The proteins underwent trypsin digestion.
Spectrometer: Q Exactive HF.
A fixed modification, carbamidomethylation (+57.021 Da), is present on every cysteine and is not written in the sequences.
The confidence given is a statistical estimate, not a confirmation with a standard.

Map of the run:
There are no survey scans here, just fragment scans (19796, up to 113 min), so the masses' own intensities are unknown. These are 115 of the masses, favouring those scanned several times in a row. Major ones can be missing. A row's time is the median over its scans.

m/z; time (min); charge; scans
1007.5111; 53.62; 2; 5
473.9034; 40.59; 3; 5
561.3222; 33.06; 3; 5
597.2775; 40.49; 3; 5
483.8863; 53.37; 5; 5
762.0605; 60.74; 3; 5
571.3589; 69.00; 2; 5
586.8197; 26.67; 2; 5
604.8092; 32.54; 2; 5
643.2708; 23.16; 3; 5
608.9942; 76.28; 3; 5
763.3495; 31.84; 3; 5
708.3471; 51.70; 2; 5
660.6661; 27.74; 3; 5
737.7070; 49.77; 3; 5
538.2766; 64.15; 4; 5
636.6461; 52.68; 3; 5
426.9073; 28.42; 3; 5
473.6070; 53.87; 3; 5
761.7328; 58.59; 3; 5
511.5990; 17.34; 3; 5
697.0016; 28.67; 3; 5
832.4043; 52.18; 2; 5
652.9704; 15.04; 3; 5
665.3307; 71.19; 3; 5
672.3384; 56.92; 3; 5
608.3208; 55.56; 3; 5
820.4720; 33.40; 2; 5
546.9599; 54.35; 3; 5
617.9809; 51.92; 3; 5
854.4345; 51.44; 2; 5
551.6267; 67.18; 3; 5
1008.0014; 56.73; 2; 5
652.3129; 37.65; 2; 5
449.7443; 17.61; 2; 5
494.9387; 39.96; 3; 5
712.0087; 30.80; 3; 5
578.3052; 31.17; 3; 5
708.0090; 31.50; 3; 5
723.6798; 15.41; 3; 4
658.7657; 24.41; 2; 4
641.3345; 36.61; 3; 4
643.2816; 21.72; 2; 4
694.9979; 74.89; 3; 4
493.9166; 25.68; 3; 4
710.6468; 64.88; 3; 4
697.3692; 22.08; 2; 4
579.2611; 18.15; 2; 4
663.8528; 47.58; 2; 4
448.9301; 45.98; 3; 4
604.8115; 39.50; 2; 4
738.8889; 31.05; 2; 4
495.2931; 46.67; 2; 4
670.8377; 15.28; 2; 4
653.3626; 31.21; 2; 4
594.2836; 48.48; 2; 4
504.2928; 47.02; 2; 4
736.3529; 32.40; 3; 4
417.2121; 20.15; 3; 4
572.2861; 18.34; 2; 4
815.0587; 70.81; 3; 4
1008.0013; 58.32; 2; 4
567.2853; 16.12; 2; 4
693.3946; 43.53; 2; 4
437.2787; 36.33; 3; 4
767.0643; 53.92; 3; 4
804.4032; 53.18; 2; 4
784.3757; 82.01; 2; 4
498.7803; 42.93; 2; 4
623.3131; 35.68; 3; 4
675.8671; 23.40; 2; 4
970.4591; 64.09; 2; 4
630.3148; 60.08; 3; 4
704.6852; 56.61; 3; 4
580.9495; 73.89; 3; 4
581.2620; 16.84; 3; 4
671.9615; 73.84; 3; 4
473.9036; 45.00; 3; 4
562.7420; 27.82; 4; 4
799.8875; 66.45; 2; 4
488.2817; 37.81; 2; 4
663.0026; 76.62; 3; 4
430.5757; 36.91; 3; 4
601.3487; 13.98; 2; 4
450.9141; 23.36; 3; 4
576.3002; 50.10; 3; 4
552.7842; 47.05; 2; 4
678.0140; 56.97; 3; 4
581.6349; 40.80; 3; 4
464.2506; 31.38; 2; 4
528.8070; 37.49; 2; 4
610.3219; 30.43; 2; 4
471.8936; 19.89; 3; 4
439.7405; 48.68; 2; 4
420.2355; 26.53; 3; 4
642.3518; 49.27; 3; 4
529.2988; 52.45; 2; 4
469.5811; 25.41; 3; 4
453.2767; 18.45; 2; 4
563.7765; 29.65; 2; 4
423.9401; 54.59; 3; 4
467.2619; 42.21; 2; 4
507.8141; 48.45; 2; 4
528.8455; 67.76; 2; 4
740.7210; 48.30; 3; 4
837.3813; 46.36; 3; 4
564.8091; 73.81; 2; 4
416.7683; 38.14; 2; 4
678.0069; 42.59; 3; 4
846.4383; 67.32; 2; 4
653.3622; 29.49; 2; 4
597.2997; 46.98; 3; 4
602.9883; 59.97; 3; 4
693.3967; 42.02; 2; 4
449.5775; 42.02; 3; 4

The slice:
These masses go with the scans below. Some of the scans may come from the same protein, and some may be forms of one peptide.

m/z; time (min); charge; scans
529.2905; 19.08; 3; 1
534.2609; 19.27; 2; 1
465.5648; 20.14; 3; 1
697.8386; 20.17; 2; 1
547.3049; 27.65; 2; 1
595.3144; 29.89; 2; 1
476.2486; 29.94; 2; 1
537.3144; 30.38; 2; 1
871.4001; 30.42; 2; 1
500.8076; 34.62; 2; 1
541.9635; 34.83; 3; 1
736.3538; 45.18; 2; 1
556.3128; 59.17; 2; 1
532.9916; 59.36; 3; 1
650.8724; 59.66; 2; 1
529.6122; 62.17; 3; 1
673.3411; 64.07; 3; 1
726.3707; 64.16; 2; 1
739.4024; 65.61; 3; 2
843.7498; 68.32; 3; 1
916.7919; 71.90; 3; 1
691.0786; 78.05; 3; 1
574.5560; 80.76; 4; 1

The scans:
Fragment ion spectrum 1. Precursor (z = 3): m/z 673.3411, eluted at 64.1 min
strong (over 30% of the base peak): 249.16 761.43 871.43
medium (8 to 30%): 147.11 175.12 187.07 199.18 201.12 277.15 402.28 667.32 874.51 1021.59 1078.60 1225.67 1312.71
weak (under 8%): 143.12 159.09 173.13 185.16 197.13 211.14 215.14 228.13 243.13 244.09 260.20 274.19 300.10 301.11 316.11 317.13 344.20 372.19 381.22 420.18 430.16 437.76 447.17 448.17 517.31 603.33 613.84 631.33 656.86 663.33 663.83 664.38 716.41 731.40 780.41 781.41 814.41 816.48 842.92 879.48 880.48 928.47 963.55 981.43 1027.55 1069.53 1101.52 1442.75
Matches:
1. YIGGGEESFGFLPFDKVR | 0.99
Fragment matches:
175.12,y1
274.19,y2
402.28,y3
517.31,y4
664.38,y5
761.43,y6
381.22,y6++
874.51,y7
437.76,y7++
1021.59,y8
1078.60,y9
1225.67,y10
1312.71,y11
656.86,y11++
814.41,y14++
842.92,y15++
871.43,y16++
277.15,b2
249.16,a2
187.07,int GE
211.14,int LP
228.13,int IGG
244.09,int GGE
301.11,int GGGE
316.11,int GEE

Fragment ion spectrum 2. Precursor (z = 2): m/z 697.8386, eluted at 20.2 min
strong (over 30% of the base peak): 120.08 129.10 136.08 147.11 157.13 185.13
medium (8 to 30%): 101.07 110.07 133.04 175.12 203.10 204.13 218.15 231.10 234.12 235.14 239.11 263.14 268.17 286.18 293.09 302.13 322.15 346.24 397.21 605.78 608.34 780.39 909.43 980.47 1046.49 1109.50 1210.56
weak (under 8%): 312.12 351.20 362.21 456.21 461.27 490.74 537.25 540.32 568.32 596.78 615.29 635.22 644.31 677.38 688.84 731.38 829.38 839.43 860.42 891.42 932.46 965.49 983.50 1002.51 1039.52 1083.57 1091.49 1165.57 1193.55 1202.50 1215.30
Matches:
1. ALTEAEGDFDKAK | 0.90
Fragment matches:
147.11,y1
218.15,y2
346.24,y3
461.27,y4
608.34,y5
780.39,y7
909.43,y8
980.47,y9
490.74,y9++
1109.50,y10
1210.56,y11
605.78,y11++
185.13,b2
286.18,b3
129.10,y1-H2O
891.42,y8-H2O
1091.49,y10-H2O
596.78,y11-H2O++
268.17,b3-H2O
397.21,b4-H2O
157.13,a2
688.84,precursor-H2O++
203.10,int TE-CO
231.10,int TE
302.13,int TEA
120.08,imm(F)

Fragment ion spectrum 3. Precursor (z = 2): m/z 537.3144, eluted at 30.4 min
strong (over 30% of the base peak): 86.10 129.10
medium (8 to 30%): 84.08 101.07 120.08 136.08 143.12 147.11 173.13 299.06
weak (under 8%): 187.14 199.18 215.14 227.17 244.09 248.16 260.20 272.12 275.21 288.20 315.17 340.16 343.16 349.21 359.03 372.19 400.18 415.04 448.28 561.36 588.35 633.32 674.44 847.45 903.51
Matches:
1. AGN[+0.9840]GVIVITTK | 0.85
Fragment matches:
147.11,y1
248.16,y2
349.21,y3
561.36,y5
674.44,y6
244.09,b3
400.18,b5
129.10,y1-H2O
101.07,a2
372.19,a5
187.14,int IT-CO
215.14,int IT
272.12,int N[+0.9840]GV
84.08,imm(K-NH3)
86.10,imm(L/I)

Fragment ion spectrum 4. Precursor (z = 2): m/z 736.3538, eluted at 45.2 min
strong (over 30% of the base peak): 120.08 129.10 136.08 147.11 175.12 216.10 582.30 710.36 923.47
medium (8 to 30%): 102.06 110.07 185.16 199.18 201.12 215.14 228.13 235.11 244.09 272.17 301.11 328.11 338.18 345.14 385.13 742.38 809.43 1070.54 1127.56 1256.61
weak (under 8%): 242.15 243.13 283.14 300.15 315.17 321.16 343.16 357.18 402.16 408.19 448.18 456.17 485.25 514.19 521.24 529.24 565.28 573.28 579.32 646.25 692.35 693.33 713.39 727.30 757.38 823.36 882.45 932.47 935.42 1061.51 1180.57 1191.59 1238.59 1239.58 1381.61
Matches:
1. TNEGFNVQPFYR | 0.99
Fragment matches:
175.12,y1
338.18,y2
485.25,y3
582.30,y4
710.36,y5
809.43,y6
923.47,y7
1070.54,y8
1127.56,y9
1256.61,y10
216.10,b2
345.14,b3
402.16,b4
321.16,y2-NH3
565.28,y4-NH3
693.33,y5-NH3
1238.59,y10-H2O
1239.58,y10-NH3
328.11,b3-NH3
385.13,b4-NH3
646.25,b6-NH3
228.13,int VQ
244.09,int NE
301.11,int NEG
408.19,int PFY
448.18,int NEGF
102.06,imm(E)
120.08,imm(F)
136.08,imm(Y)

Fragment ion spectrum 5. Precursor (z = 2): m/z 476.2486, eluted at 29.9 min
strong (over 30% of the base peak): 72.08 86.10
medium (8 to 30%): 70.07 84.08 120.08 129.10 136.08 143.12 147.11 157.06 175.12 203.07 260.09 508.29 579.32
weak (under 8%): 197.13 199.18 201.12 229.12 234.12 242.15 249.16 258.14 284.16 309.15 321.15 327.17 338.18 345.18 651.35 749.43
Matches:
1. SDGIAGLYR | 0.90
Fragment matches:
175.12,y1
338.18,y2
508.29,y4
579.32,y5
749.43,y7
203.07,b2
260.09,b3
321.15,y2-NH3
242.15,int GIA
86.10,imm(L/I)
136.08,imm(Y)

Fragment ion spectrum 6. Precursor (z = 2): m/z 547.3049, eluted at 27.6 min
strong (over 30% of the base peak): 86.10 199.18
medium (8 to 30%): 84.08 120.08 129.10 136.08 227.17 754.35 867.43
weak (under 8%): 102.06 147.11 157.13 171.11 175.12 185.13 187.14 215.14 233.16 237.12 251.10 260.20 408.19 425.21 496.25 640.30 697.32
Matches:
1. LIIGGGSAYSR | 0.99
Fragment matches:
175.12,y1
425.21,y3
496.25,y4
640.30,y6
697.32,y7
754.35,y8
867.43,y9
227.17,b2
408.19,y3-NH3
199.18,a2
171.11,int IG
251.10,int YS
86.10,imm(L/I)
136.08,imm(Y)

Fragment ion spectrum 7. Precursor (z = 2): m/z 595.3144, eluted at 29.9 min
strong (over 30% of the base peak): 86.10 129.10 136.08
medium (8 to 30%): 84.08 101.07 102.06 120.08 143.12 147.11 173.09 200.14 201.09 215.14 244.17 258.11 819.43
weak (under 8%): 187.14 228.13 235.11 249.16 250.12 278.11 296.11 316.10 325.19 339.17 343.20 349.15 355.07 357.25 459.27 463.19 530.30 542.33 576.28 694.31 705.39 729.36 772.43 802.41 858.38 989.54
Matches:
1. AEGLNYGQLPK | 0.99
Fragment matches:
147.11,y1
244.17,y2
357.25,y3
542.33,y5
705.39,y6
819.43,y7
989.54,y9
201.09,b2
258.11,b3
129.10,y1-H2O
802.41,y7-NH3
173.09,a2
200.14,int LN-CO
228.13,int LN
250.12,int NY-CO
278.11,int NY
349.15,int YGQ
463.19,int NYGQ
84.08,imm(K-NH3)
86.10,imm(L/I)
101.07,imm(Q)
102.06,imm(E)
136.08,imm(Y)

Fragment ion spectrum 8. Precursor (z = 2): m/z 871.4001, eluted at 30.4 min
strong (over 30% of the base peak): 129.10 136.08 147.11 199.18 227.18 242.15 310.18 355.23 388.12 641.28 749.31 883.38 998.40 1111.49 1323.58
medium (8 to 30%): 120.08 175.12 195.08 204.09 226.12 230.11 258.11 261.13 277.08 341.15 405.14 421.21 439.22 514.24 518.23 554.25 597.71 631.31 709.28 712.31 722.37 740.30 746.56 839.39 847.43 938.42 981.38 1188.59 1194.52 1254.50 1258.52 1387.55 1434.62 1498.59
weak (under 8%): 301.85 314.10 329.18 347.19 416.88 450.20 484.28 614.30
Matches:
1. LLQEM[+15.9949]IDGNASDEYK | 0.99
Fragment matches:
147.11,y1
310.18,y2
439.22,y3
554.25,y4
641.28,y5
712.31,y6
883.38,y8
998.40,y9
1111.49,y10
1258.52,y11
1387.55,y12
227.18,b2
355.23,b3
484.28,b4
631.31,b5
129.10,y1-H2O
421.21,y3-H2O
981.38,y9-NH3
1194.52,y11-CH4SO
1498.59,y13-NH3
749.31,y13-H2O++
199.18,a2
230.11,int QE-CO
242.15,int LQ
258.11,int QE
261.13,int M[+15.9949]I
277.08,int EM[+15.9949]
405.14,int QEM[+15.9949]
518.23,int LQEM[+15.9949]
136.08,imm(Y)

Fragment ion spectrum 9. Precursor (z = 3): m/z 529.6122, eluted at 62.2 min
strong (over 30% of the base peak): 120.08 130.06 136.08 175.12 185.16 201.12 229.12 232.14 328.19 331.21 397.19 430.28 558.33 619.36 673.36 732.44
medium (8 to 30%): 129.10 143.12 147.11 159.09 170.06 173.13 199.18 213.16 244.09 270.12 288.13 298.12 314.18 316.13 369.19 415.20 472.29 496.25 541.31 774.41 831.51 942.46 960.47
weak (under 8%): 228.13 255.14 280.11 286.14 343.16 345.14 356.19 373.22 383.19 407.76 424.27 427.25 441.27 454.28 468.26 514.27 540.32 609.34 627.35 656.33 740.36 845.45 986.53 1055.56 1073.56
Matches:
1. EWVVIDATDQVVGR | 0.99
Fragment matches:
175.12,y1
232.14,y2
331.21,y3
430.28,y4
558.33,y5
673.36,y6
774.41,y7
845.45,y8
960.47,y9
1073.56,y10
316.13,b2
415.20,b3
514.27,b4
627.35,b5
314.18,y3-NH3
541.31,y5-NH3
656.33,y6-NH3
942.46,y9-H2O
298.12,b2-H2O
397.19,b3-H2O
496.25,b4-H2O
609.34,b5-H2O
288.13,a2
185.16,int VI-CO
201.12,int ID-CO
213.16,int VI
228.13,int QV
229.12,int ID
244.09,int DQ
328.19,int VID
343.16,int DQV
345.14,int TDQ
427.25,int VVID
159.09,imm(W)

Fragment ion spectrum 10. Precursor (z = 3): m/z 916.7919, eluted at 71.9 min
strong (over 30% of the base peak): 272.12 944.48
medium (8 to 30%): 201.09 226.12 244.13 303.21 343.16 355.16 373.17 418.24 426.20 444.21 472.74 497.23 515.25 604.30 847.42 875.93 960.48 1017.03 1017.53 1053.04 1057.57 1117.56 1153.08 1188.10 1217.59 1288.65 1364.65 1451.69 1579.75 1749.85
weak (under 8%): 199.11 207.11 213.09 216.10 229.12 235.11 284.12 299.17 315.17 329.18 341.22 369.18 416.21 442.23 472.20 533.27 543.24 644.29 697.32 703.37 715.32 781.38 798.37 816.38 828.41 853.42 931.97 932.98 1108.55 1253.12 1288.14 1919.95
Matches:
1. TAAEAAEAIGIGLQSFCIPGSVADDRK as its M+1 isotope | 0.70
Fragment matches:
303.21,y2
418.24,y3
533.27,y4
604.30,y5
703.37,y6
847.42,y8
944.48,y9
472.74,y9++
1057.57,y10
1217.59,y11
1364.65,y12
1451.69,y13
1579.75,y14
1749.85,y16
931.97,y17++
1919.95,y18
960.48,y18++
1017.03,y19++
1188.10,y23++
1288.14,y25++
244.13,b3
373.17,b4
444.21,b5
515.25,b6
644.29,b7
715.32,b8
828.41,b9
781.38,y14-H2O++
1108.55,y21-NH3++
226.12,b3-H2O
355.16,b4-H2O
426.20,b5-H2O
497.23,b6-H2O
697.32,b8-H2O
416.21,a5
201.09,int AE
207.11,int SF-CO
216.10,int QS
235.11,int SF
272.12,int AAE
299.17,int GLQ
315.17,int GSVA
329.18,int LQS
341.22,int IGIG
343.16,int AAEA
1017.53,y19++ iso1
1288.65,y25++ iso1

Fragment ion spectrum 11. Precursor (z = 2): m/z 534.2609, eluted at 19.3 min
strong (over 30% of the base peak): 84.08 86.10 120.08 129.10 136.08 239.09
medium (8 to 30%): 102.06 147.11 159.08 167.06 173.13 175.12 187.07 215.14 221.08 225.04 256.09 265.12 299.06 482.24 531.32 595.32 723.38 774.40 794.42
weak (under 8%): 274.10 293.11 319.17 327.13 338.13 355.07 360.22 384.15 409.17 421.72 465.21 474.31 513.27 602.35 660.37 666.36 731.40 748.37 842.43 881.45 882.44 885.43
Matches:
1. DASAGAIYGSR | 0.99
Fragment matches:
175.12,y1
319.17,y3
482.24,y4
595.32,y5
666.36,y6
723.38,y7
794.42,y8
881.45,y9
187.07,b2
274.10,b3
465.21,y4-NH3
256.09,b3-H2O
327.13,b4-H2O
384.15,b5-H2O
159.08,a2
86.10,imm(L/I)
136.08,imm(Y)
882.44,y9 iso1

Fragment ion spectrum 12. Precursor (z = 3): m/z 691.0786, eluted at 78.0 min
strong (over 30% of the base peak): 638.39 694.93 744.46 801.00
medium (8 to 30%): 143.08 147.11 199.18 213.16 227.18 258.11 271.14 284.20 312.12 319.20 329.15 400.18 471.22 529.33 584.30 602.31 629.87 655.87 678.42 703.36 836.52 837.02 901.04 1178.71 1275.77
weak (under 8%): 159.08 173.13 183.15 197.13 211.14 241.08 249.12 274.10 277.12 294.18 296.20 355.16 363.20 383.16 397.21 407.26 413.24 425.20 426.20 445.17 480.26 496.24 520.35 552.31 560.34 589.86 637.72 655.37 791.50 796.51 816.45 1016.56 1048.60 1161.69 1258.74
Matches:
1. AAQEAIVLPPWVALAIRPR | 0.99
Fragment matches:
796.51,y7
1178.71,y10
589.86,y10++
1275.77,y11
638.39,y11++
694.93,y12++
744.46,y13++
801.00,y14++
836.52,y15++
901.04,y16++
143.08,b2
271.14,b3
400.18,b4
471.22,b5
584.30,b6
1161.69,y10-NH3
1258.74,y11-NH3
629.87,y11-NH3++
383.16,b4-NH3
183.15,int LP-CO
211.14,int LP
213.16,int IV
258.11,int QE
284.20,int AIV
329.15,int AQE
407.26,int VLPP
413.24,int EAIV
480.26,int PPWV
837.02,y15++ iso1

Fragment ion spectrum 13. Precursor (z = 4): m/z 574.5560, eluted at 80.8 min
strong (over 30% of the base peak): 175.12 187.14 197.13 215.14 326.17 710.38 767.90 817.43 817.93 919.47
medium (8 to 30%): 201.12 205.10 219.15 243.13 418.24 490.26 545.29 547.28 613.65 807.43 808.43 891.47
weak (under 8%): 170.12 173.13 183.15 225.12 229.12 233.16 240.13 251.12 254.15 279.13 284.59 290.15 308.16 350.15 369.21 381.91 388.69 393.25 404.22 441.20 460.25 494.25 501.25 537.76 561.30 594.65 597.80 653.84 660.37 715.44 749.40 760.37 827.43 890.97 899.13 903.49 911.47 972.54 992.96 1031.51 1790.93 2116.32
Matches:
1. EITLGFLDLLRDDFVEKDR as its M+1 isotope | 0.90
Fragment matches:
175.12,y1
290.15,y2
418.24,y3
547.28,y4
817.43,y13++
545.29,y13+++
890.97,y14++
919.47,y15++
243.13,b2
808.43,y13-H2O++
225.12,b2-H2O
326.17,b3-H2O
215.14,a2
201.12,int LD-CO
205.10,int GF
229.12,int LD
817.93,y13++ iso1
891.47,y14++ iso1

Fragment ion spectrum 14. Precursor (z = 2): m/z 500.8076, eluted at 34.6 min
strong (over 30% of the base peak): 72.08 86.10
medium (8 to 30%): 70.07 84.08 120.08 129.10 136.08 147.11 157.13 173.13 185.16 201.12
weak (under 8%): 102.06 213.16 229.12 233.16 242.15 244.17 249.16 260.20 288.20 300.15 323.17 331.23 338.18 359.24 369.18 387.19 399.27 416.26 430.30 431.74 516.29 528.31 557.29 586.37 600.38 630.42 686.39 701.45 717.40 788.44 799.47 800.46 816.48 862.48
Matches:
1. ALDATVVAIK | 0.99
Fragment matches:
147.11,y1
260.20,y2
331.23,y3
430.30,y4
630.42,y6
701.45,y7
816.48,y8
300.15,b3
129.10,y1-H2O
157.13,a2
173.13,int TV-CO
201.12,int TV
229.12,int LD
387.19,int DATV
72.08,imm(V)
84.08,imm(K-NH3)
86.10,imm(L/I)

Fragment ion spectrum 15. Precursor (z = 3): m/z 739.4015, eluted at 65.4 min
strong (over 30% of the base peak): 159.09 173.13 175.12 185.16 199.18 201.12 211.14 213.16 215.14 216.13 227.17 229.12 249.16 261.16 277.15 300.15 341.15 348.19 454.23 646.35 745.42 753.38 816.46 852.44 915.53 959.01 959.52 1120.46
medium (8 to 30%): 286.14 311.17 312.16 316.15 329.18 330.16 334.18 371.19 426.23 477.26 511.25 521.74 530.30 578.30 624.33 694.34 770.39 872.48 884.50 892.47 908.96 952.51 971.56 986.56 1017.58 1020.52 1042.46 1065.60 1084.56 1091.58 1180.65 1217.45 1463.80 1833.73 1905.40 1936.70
Matches:
1. ADIPENIKEQLIVELYSKN | 0.90
Fragment matches:
261.16,y2
348.19,y3
511.25,y4
624.33,y5
852.44,y7
959.01,y16++
300.15,b3
753.38,b7
1463.80,b13
959.52,y16++ iso1

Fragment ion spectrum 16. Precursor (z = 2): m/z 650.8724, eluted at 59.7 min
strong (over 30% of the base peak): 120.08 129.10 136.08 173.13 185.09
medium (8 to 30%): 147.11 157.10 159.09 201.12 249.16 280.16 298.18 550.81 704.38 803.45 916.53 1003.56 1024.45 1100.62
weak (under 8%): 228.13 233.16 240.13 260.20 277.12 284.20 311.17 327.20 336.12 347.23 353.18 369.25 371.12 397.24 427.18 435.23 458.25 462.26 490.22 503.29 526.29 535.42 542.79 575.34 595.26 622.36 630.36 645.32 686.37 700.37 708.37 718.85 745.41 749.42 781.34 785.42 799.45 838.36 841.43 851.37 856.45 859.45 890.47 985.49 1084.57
Matches:
1. SIPSIVELDSLK | 0.99
Fragment matches:
147.11,y1
260.20,y2
347.23,y3
462.26,y4
575.34,y5
704.38,y6
803.45,y7
916.53,y8
1003.56,y9
1100.62,y10
550.81,y10++
201.12,b2
298.18,b3
129.10,y1-H2O
686.37,y6-H2O
280.16,b3-H2O
173.13,a2
397.24,int PSIV
526.29,int PSIVE

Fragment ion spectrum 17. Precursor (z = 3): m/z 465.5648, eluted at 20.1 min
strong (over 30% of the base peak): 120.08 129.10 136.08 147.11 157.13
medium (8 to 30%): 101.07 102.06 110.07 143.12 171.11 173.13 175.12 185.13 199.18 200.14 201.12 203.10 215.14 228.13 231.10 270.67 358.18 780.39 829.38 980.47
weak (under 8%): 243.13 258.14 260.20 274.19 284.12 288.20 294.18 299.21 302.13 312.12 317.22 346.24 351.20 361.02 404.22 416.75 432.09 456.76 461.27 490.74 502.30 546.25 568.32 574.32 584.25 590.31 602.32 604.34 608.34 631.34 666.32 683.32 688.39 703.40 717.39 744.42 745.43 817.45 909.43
Same neutral mass as scan 2, in a different charge state and at about the same time. Shared peaks include that scan's y1, y3, y4, y5, y7, y8, y9 and y9++.
Matches:
1. ALTEAEGDFDKAK | 0.99
Fragment matches:
147.11,y1
346.24,y3
461.27,y4
608.34,y5
780.39,y7
909.43,y8
980.47,y9
490.74,y9++
185.13,b2
129.10,y1-H2O
200.14,y2-H2O
201.12,y2-NH3
546.25,y10-H2O++
157.13,a2
284.12,int TEA-H2O
302.13,int TEA
102.06,imm(E)
120.08,imm(F)
Probable co-eluting peptide: SRNPIYSNNFGK, 3+, precursor 466.24. Ions: y3 351.20, b3 358.18, b5 568.32, y6 666.32, y7 829.38

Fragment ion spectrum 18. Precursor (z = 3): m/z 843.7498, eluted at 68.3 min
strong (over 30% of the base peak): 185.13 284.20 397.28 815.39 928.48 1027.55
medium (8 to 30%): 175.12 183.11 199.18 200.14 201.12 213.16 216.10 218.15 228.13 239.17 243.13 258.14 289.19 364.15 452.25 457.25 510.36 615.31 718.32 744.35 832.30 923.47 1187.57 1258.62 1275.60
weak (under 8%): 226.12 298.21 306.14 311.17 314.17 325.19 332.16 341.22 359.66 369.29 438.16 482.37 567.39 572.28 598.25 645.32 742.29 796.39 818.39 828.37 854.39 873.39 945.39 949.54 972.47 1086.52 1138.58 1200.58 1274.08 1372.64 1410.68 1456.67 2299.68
Matches:
1. AIVIIGGDDSNTNACVLAEYYAAK as its M+1 isotope | 0.98
Fragment matches:
218.15,y2
289.19,y3
452.25,y4
615.31,y5
744.35,y6
815.39,y7
928.48,y8
1027.55,y9
1187.57,y10
1258.62,y11
185.13,b2
284.20,b3
397.28,b4
510.36,b5
567.39,b6
200.14,y2-H2O
201.12,y2-NH3
1456.67,y13-NH3
1138.58,b12-H2O
369.29,a4
482.37,a5
213.16,int IV
216.10,int NT
228.13,int IGG
306.14,int YAA
314.17,int LAE
341.22,int IIGG
364.15,int AEY

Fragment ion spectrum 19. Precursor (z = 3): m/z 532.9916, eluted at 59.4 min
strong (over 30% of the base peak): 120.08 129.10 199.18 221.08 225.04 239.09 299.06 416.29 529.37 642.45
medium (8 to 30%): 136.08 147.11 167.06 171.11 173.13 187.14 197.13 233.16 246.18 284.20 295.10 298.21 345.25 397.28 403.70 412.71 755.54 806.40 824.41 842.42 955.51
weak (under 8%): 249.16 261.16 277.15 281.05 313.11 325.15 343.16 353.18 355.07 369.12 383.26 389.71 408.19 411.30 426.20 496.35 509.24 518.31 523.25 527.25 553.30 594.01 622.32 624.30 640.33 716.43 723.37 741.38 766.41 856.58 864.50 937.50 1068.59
Matches:
1. VPTPTGSTTILLAVVK | 0.75
Fragment matches:
147.11,y1
246.18,y2
345.25,y3
173.13,y3++
416.29,y4
529.37,y5
642.45,y6
755.54,y7
856.58,y8
197.13,b2
553.30,b6
640.33,b7
741.38,b8
842.42,b9
955.51,b10
1068.59,b11
129.10,y1-H2O
622.32,b7-H2O
723.37,b8-H2O
824.41,b9-H2O
937.50,b10-H2O
284.20,int LAV
298.21,int LLA
343.16,int PTGS
383.26,int LAVV
397.28,int LLAV
411.30,int ILLA

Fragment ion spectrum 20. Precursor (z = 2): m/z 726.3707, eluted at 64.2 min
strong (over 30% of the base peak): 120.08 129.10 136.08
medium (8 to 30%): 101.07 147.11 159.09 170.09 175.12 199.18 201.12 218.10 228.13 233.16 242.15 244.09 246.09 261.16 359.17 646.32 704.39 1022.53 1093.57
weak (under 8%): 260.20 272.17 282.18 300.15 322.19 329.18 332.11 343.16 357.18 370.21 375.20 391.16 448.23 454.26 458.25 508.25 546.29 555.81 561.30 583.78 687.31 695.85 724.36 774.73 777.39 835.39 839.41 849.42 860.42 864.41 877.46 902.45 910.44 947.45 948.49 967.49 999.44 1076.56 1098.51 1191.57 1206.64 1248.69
Matches:
1. LFNEVEYVWPR | 0.75
Fragment matches:
175.12,y1
272.17,y2
458.25,y3
849.42,y6
948.49,y7
1191.57,y9
261.16,b2
375.20,b3
233.16,a2
244.09,int NE
343.16,int NEV
391.16,int FNE
120.08,imm(F)
136.08,imm(Y)
159.09,imm(W)

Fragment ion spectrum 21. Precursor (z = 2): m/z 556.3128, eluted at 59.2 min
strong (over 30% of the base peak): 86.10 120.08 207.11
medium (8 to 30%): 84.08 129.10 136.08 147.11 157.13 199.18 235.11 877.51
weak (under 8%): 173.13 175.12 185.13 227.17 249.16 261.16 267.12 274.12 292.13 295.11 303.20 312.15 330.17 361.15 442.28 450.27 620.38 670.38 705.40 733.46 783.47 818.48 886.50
Matches:
1. SFGSIGIFGVK | 0.99
Fragment matches:
147.11,y1
303.20,y3
450.27,y4
620.38,y6
733.46,y7
877.51,y9
235.11,b2
292.13,b3
129.10,y1-H2O
274.12,b3-H2O
361.15,b4-H2O
207.11,a2
261.16,int IF
84.08,imm(K-NH3)
86.10,imm(L/I)
120.08,imm(F)

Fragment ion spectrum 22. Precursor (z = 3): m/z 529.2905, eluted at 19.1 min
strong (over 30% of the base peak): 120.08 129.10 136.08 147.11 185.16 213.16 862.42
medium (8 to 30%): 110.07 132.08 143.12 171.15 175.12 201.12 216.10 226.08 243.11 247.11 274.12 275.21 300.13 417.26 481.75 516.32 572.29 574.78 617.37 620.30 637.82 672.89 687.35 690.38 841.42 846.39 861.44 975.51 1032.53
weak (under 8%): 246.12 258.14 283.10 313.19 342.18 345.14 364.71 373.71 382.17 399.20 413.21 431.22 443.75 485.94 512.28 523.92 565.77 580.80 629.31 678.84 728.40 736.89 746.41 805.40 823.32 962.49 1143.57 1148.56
Matches:
1. IVVNQGLGDATQDKK | 0.99
Fragment matches:
147.11,y1
275.21,y2
690.38,y6
805.40,y7
862.42,y8
975.51,y9
1032.53,y10
580.80,y11++
637.82,y12++
687.35,y13++
736.89,y14++
213.16,b2
129.10,y1-H2O
1143.57,y11-NH3
572.29,y11-NH3++
629.31,y12-NH3++
678.84,y13-NH3++
185.16,a2
243.11,int NQ
300.13,int NQG
313.19,int VVN
342.18,int VNQ
345.14,int TQD
399.20,int VNQG
413.21,int NQGL

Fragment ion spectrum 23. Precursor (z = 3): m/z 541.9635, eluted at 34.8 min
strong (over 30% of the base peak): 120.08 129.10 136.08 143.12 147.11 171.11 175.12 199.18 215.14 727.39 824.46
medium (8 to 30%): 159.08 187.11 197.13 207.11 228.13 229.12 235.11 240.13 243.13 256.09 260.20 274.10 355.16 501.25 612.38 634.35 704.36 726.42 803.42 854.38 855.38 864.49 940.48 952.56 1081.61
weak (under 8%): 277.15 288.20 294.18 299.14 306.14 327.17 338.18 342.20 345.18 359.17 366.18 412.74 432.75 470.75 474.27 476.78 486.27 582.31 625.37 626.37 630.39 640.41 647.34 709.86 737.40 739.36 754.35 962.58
Matches:
1. AVGESVEKPLLYYR | 0.99
Fragment matches:
175.12,y1
338.18,y2
501.25,y3
824.46,y6
412.74,y6++
952.56,y7
476.78,y7++
1081.61,y8
634.35,y10++
727.39,y12++
171.11,b2
228.13,b3
143.12,a2
256.09,int GES-H2O
274.10,int GES
136.08,imm(Y)

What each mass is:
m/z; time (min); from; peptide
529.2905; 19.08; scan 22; IVVNQGLGDATQDKK
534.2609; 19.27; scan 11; DASAGAIYGSR
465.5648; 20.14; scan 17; ALTEAEGDFDKAK
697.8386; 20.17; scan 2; ALTEAEGDFDKAK
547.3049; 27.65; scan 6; LIIGGGSAYSR
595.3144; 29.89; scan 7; AEGLNYGQLPK
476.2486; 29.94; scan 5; SDGIAGLYR
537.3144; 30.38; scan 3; AGN[+0.9840]GVIVITTK
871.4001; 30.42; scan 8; LLQEM[+15.9949]IDGNASDEYK
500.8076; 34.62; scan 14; ALDATVVAIK
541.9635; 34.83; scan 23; AVGESVEKPLLYYR
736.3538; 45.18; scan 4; TNEGFNVQPFYR
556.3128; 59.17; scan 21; SFGSIGIFGVK
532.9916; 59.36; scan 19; VPTPTGSTTILLAVVK (uncertain)
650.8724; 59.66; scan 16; SIPSIVELDSLK
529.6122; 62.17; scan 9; EWVVIDATDQVVGR
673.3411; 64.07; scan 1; YIGGGEESFGFLPFDKVR
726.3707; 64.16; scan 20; LFNEVEYVWPR (uncertain)
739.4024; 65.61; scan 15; ADIPENIKEQLIVELYSKN
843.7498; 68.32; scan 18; AIVIIGGDDSNTNACVLAEYYAAK as its M+1 isotope
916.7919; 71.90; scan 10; TAAEAAEAIGIGLQSFCIPGSVADDRK as its M+1 isotope (uncertain)
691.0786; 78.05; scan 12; AAQEAIVLPPWVALAIRPR
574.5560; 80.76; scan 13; EITLGFLDLLRDDFVEKDR as its M+1 isotope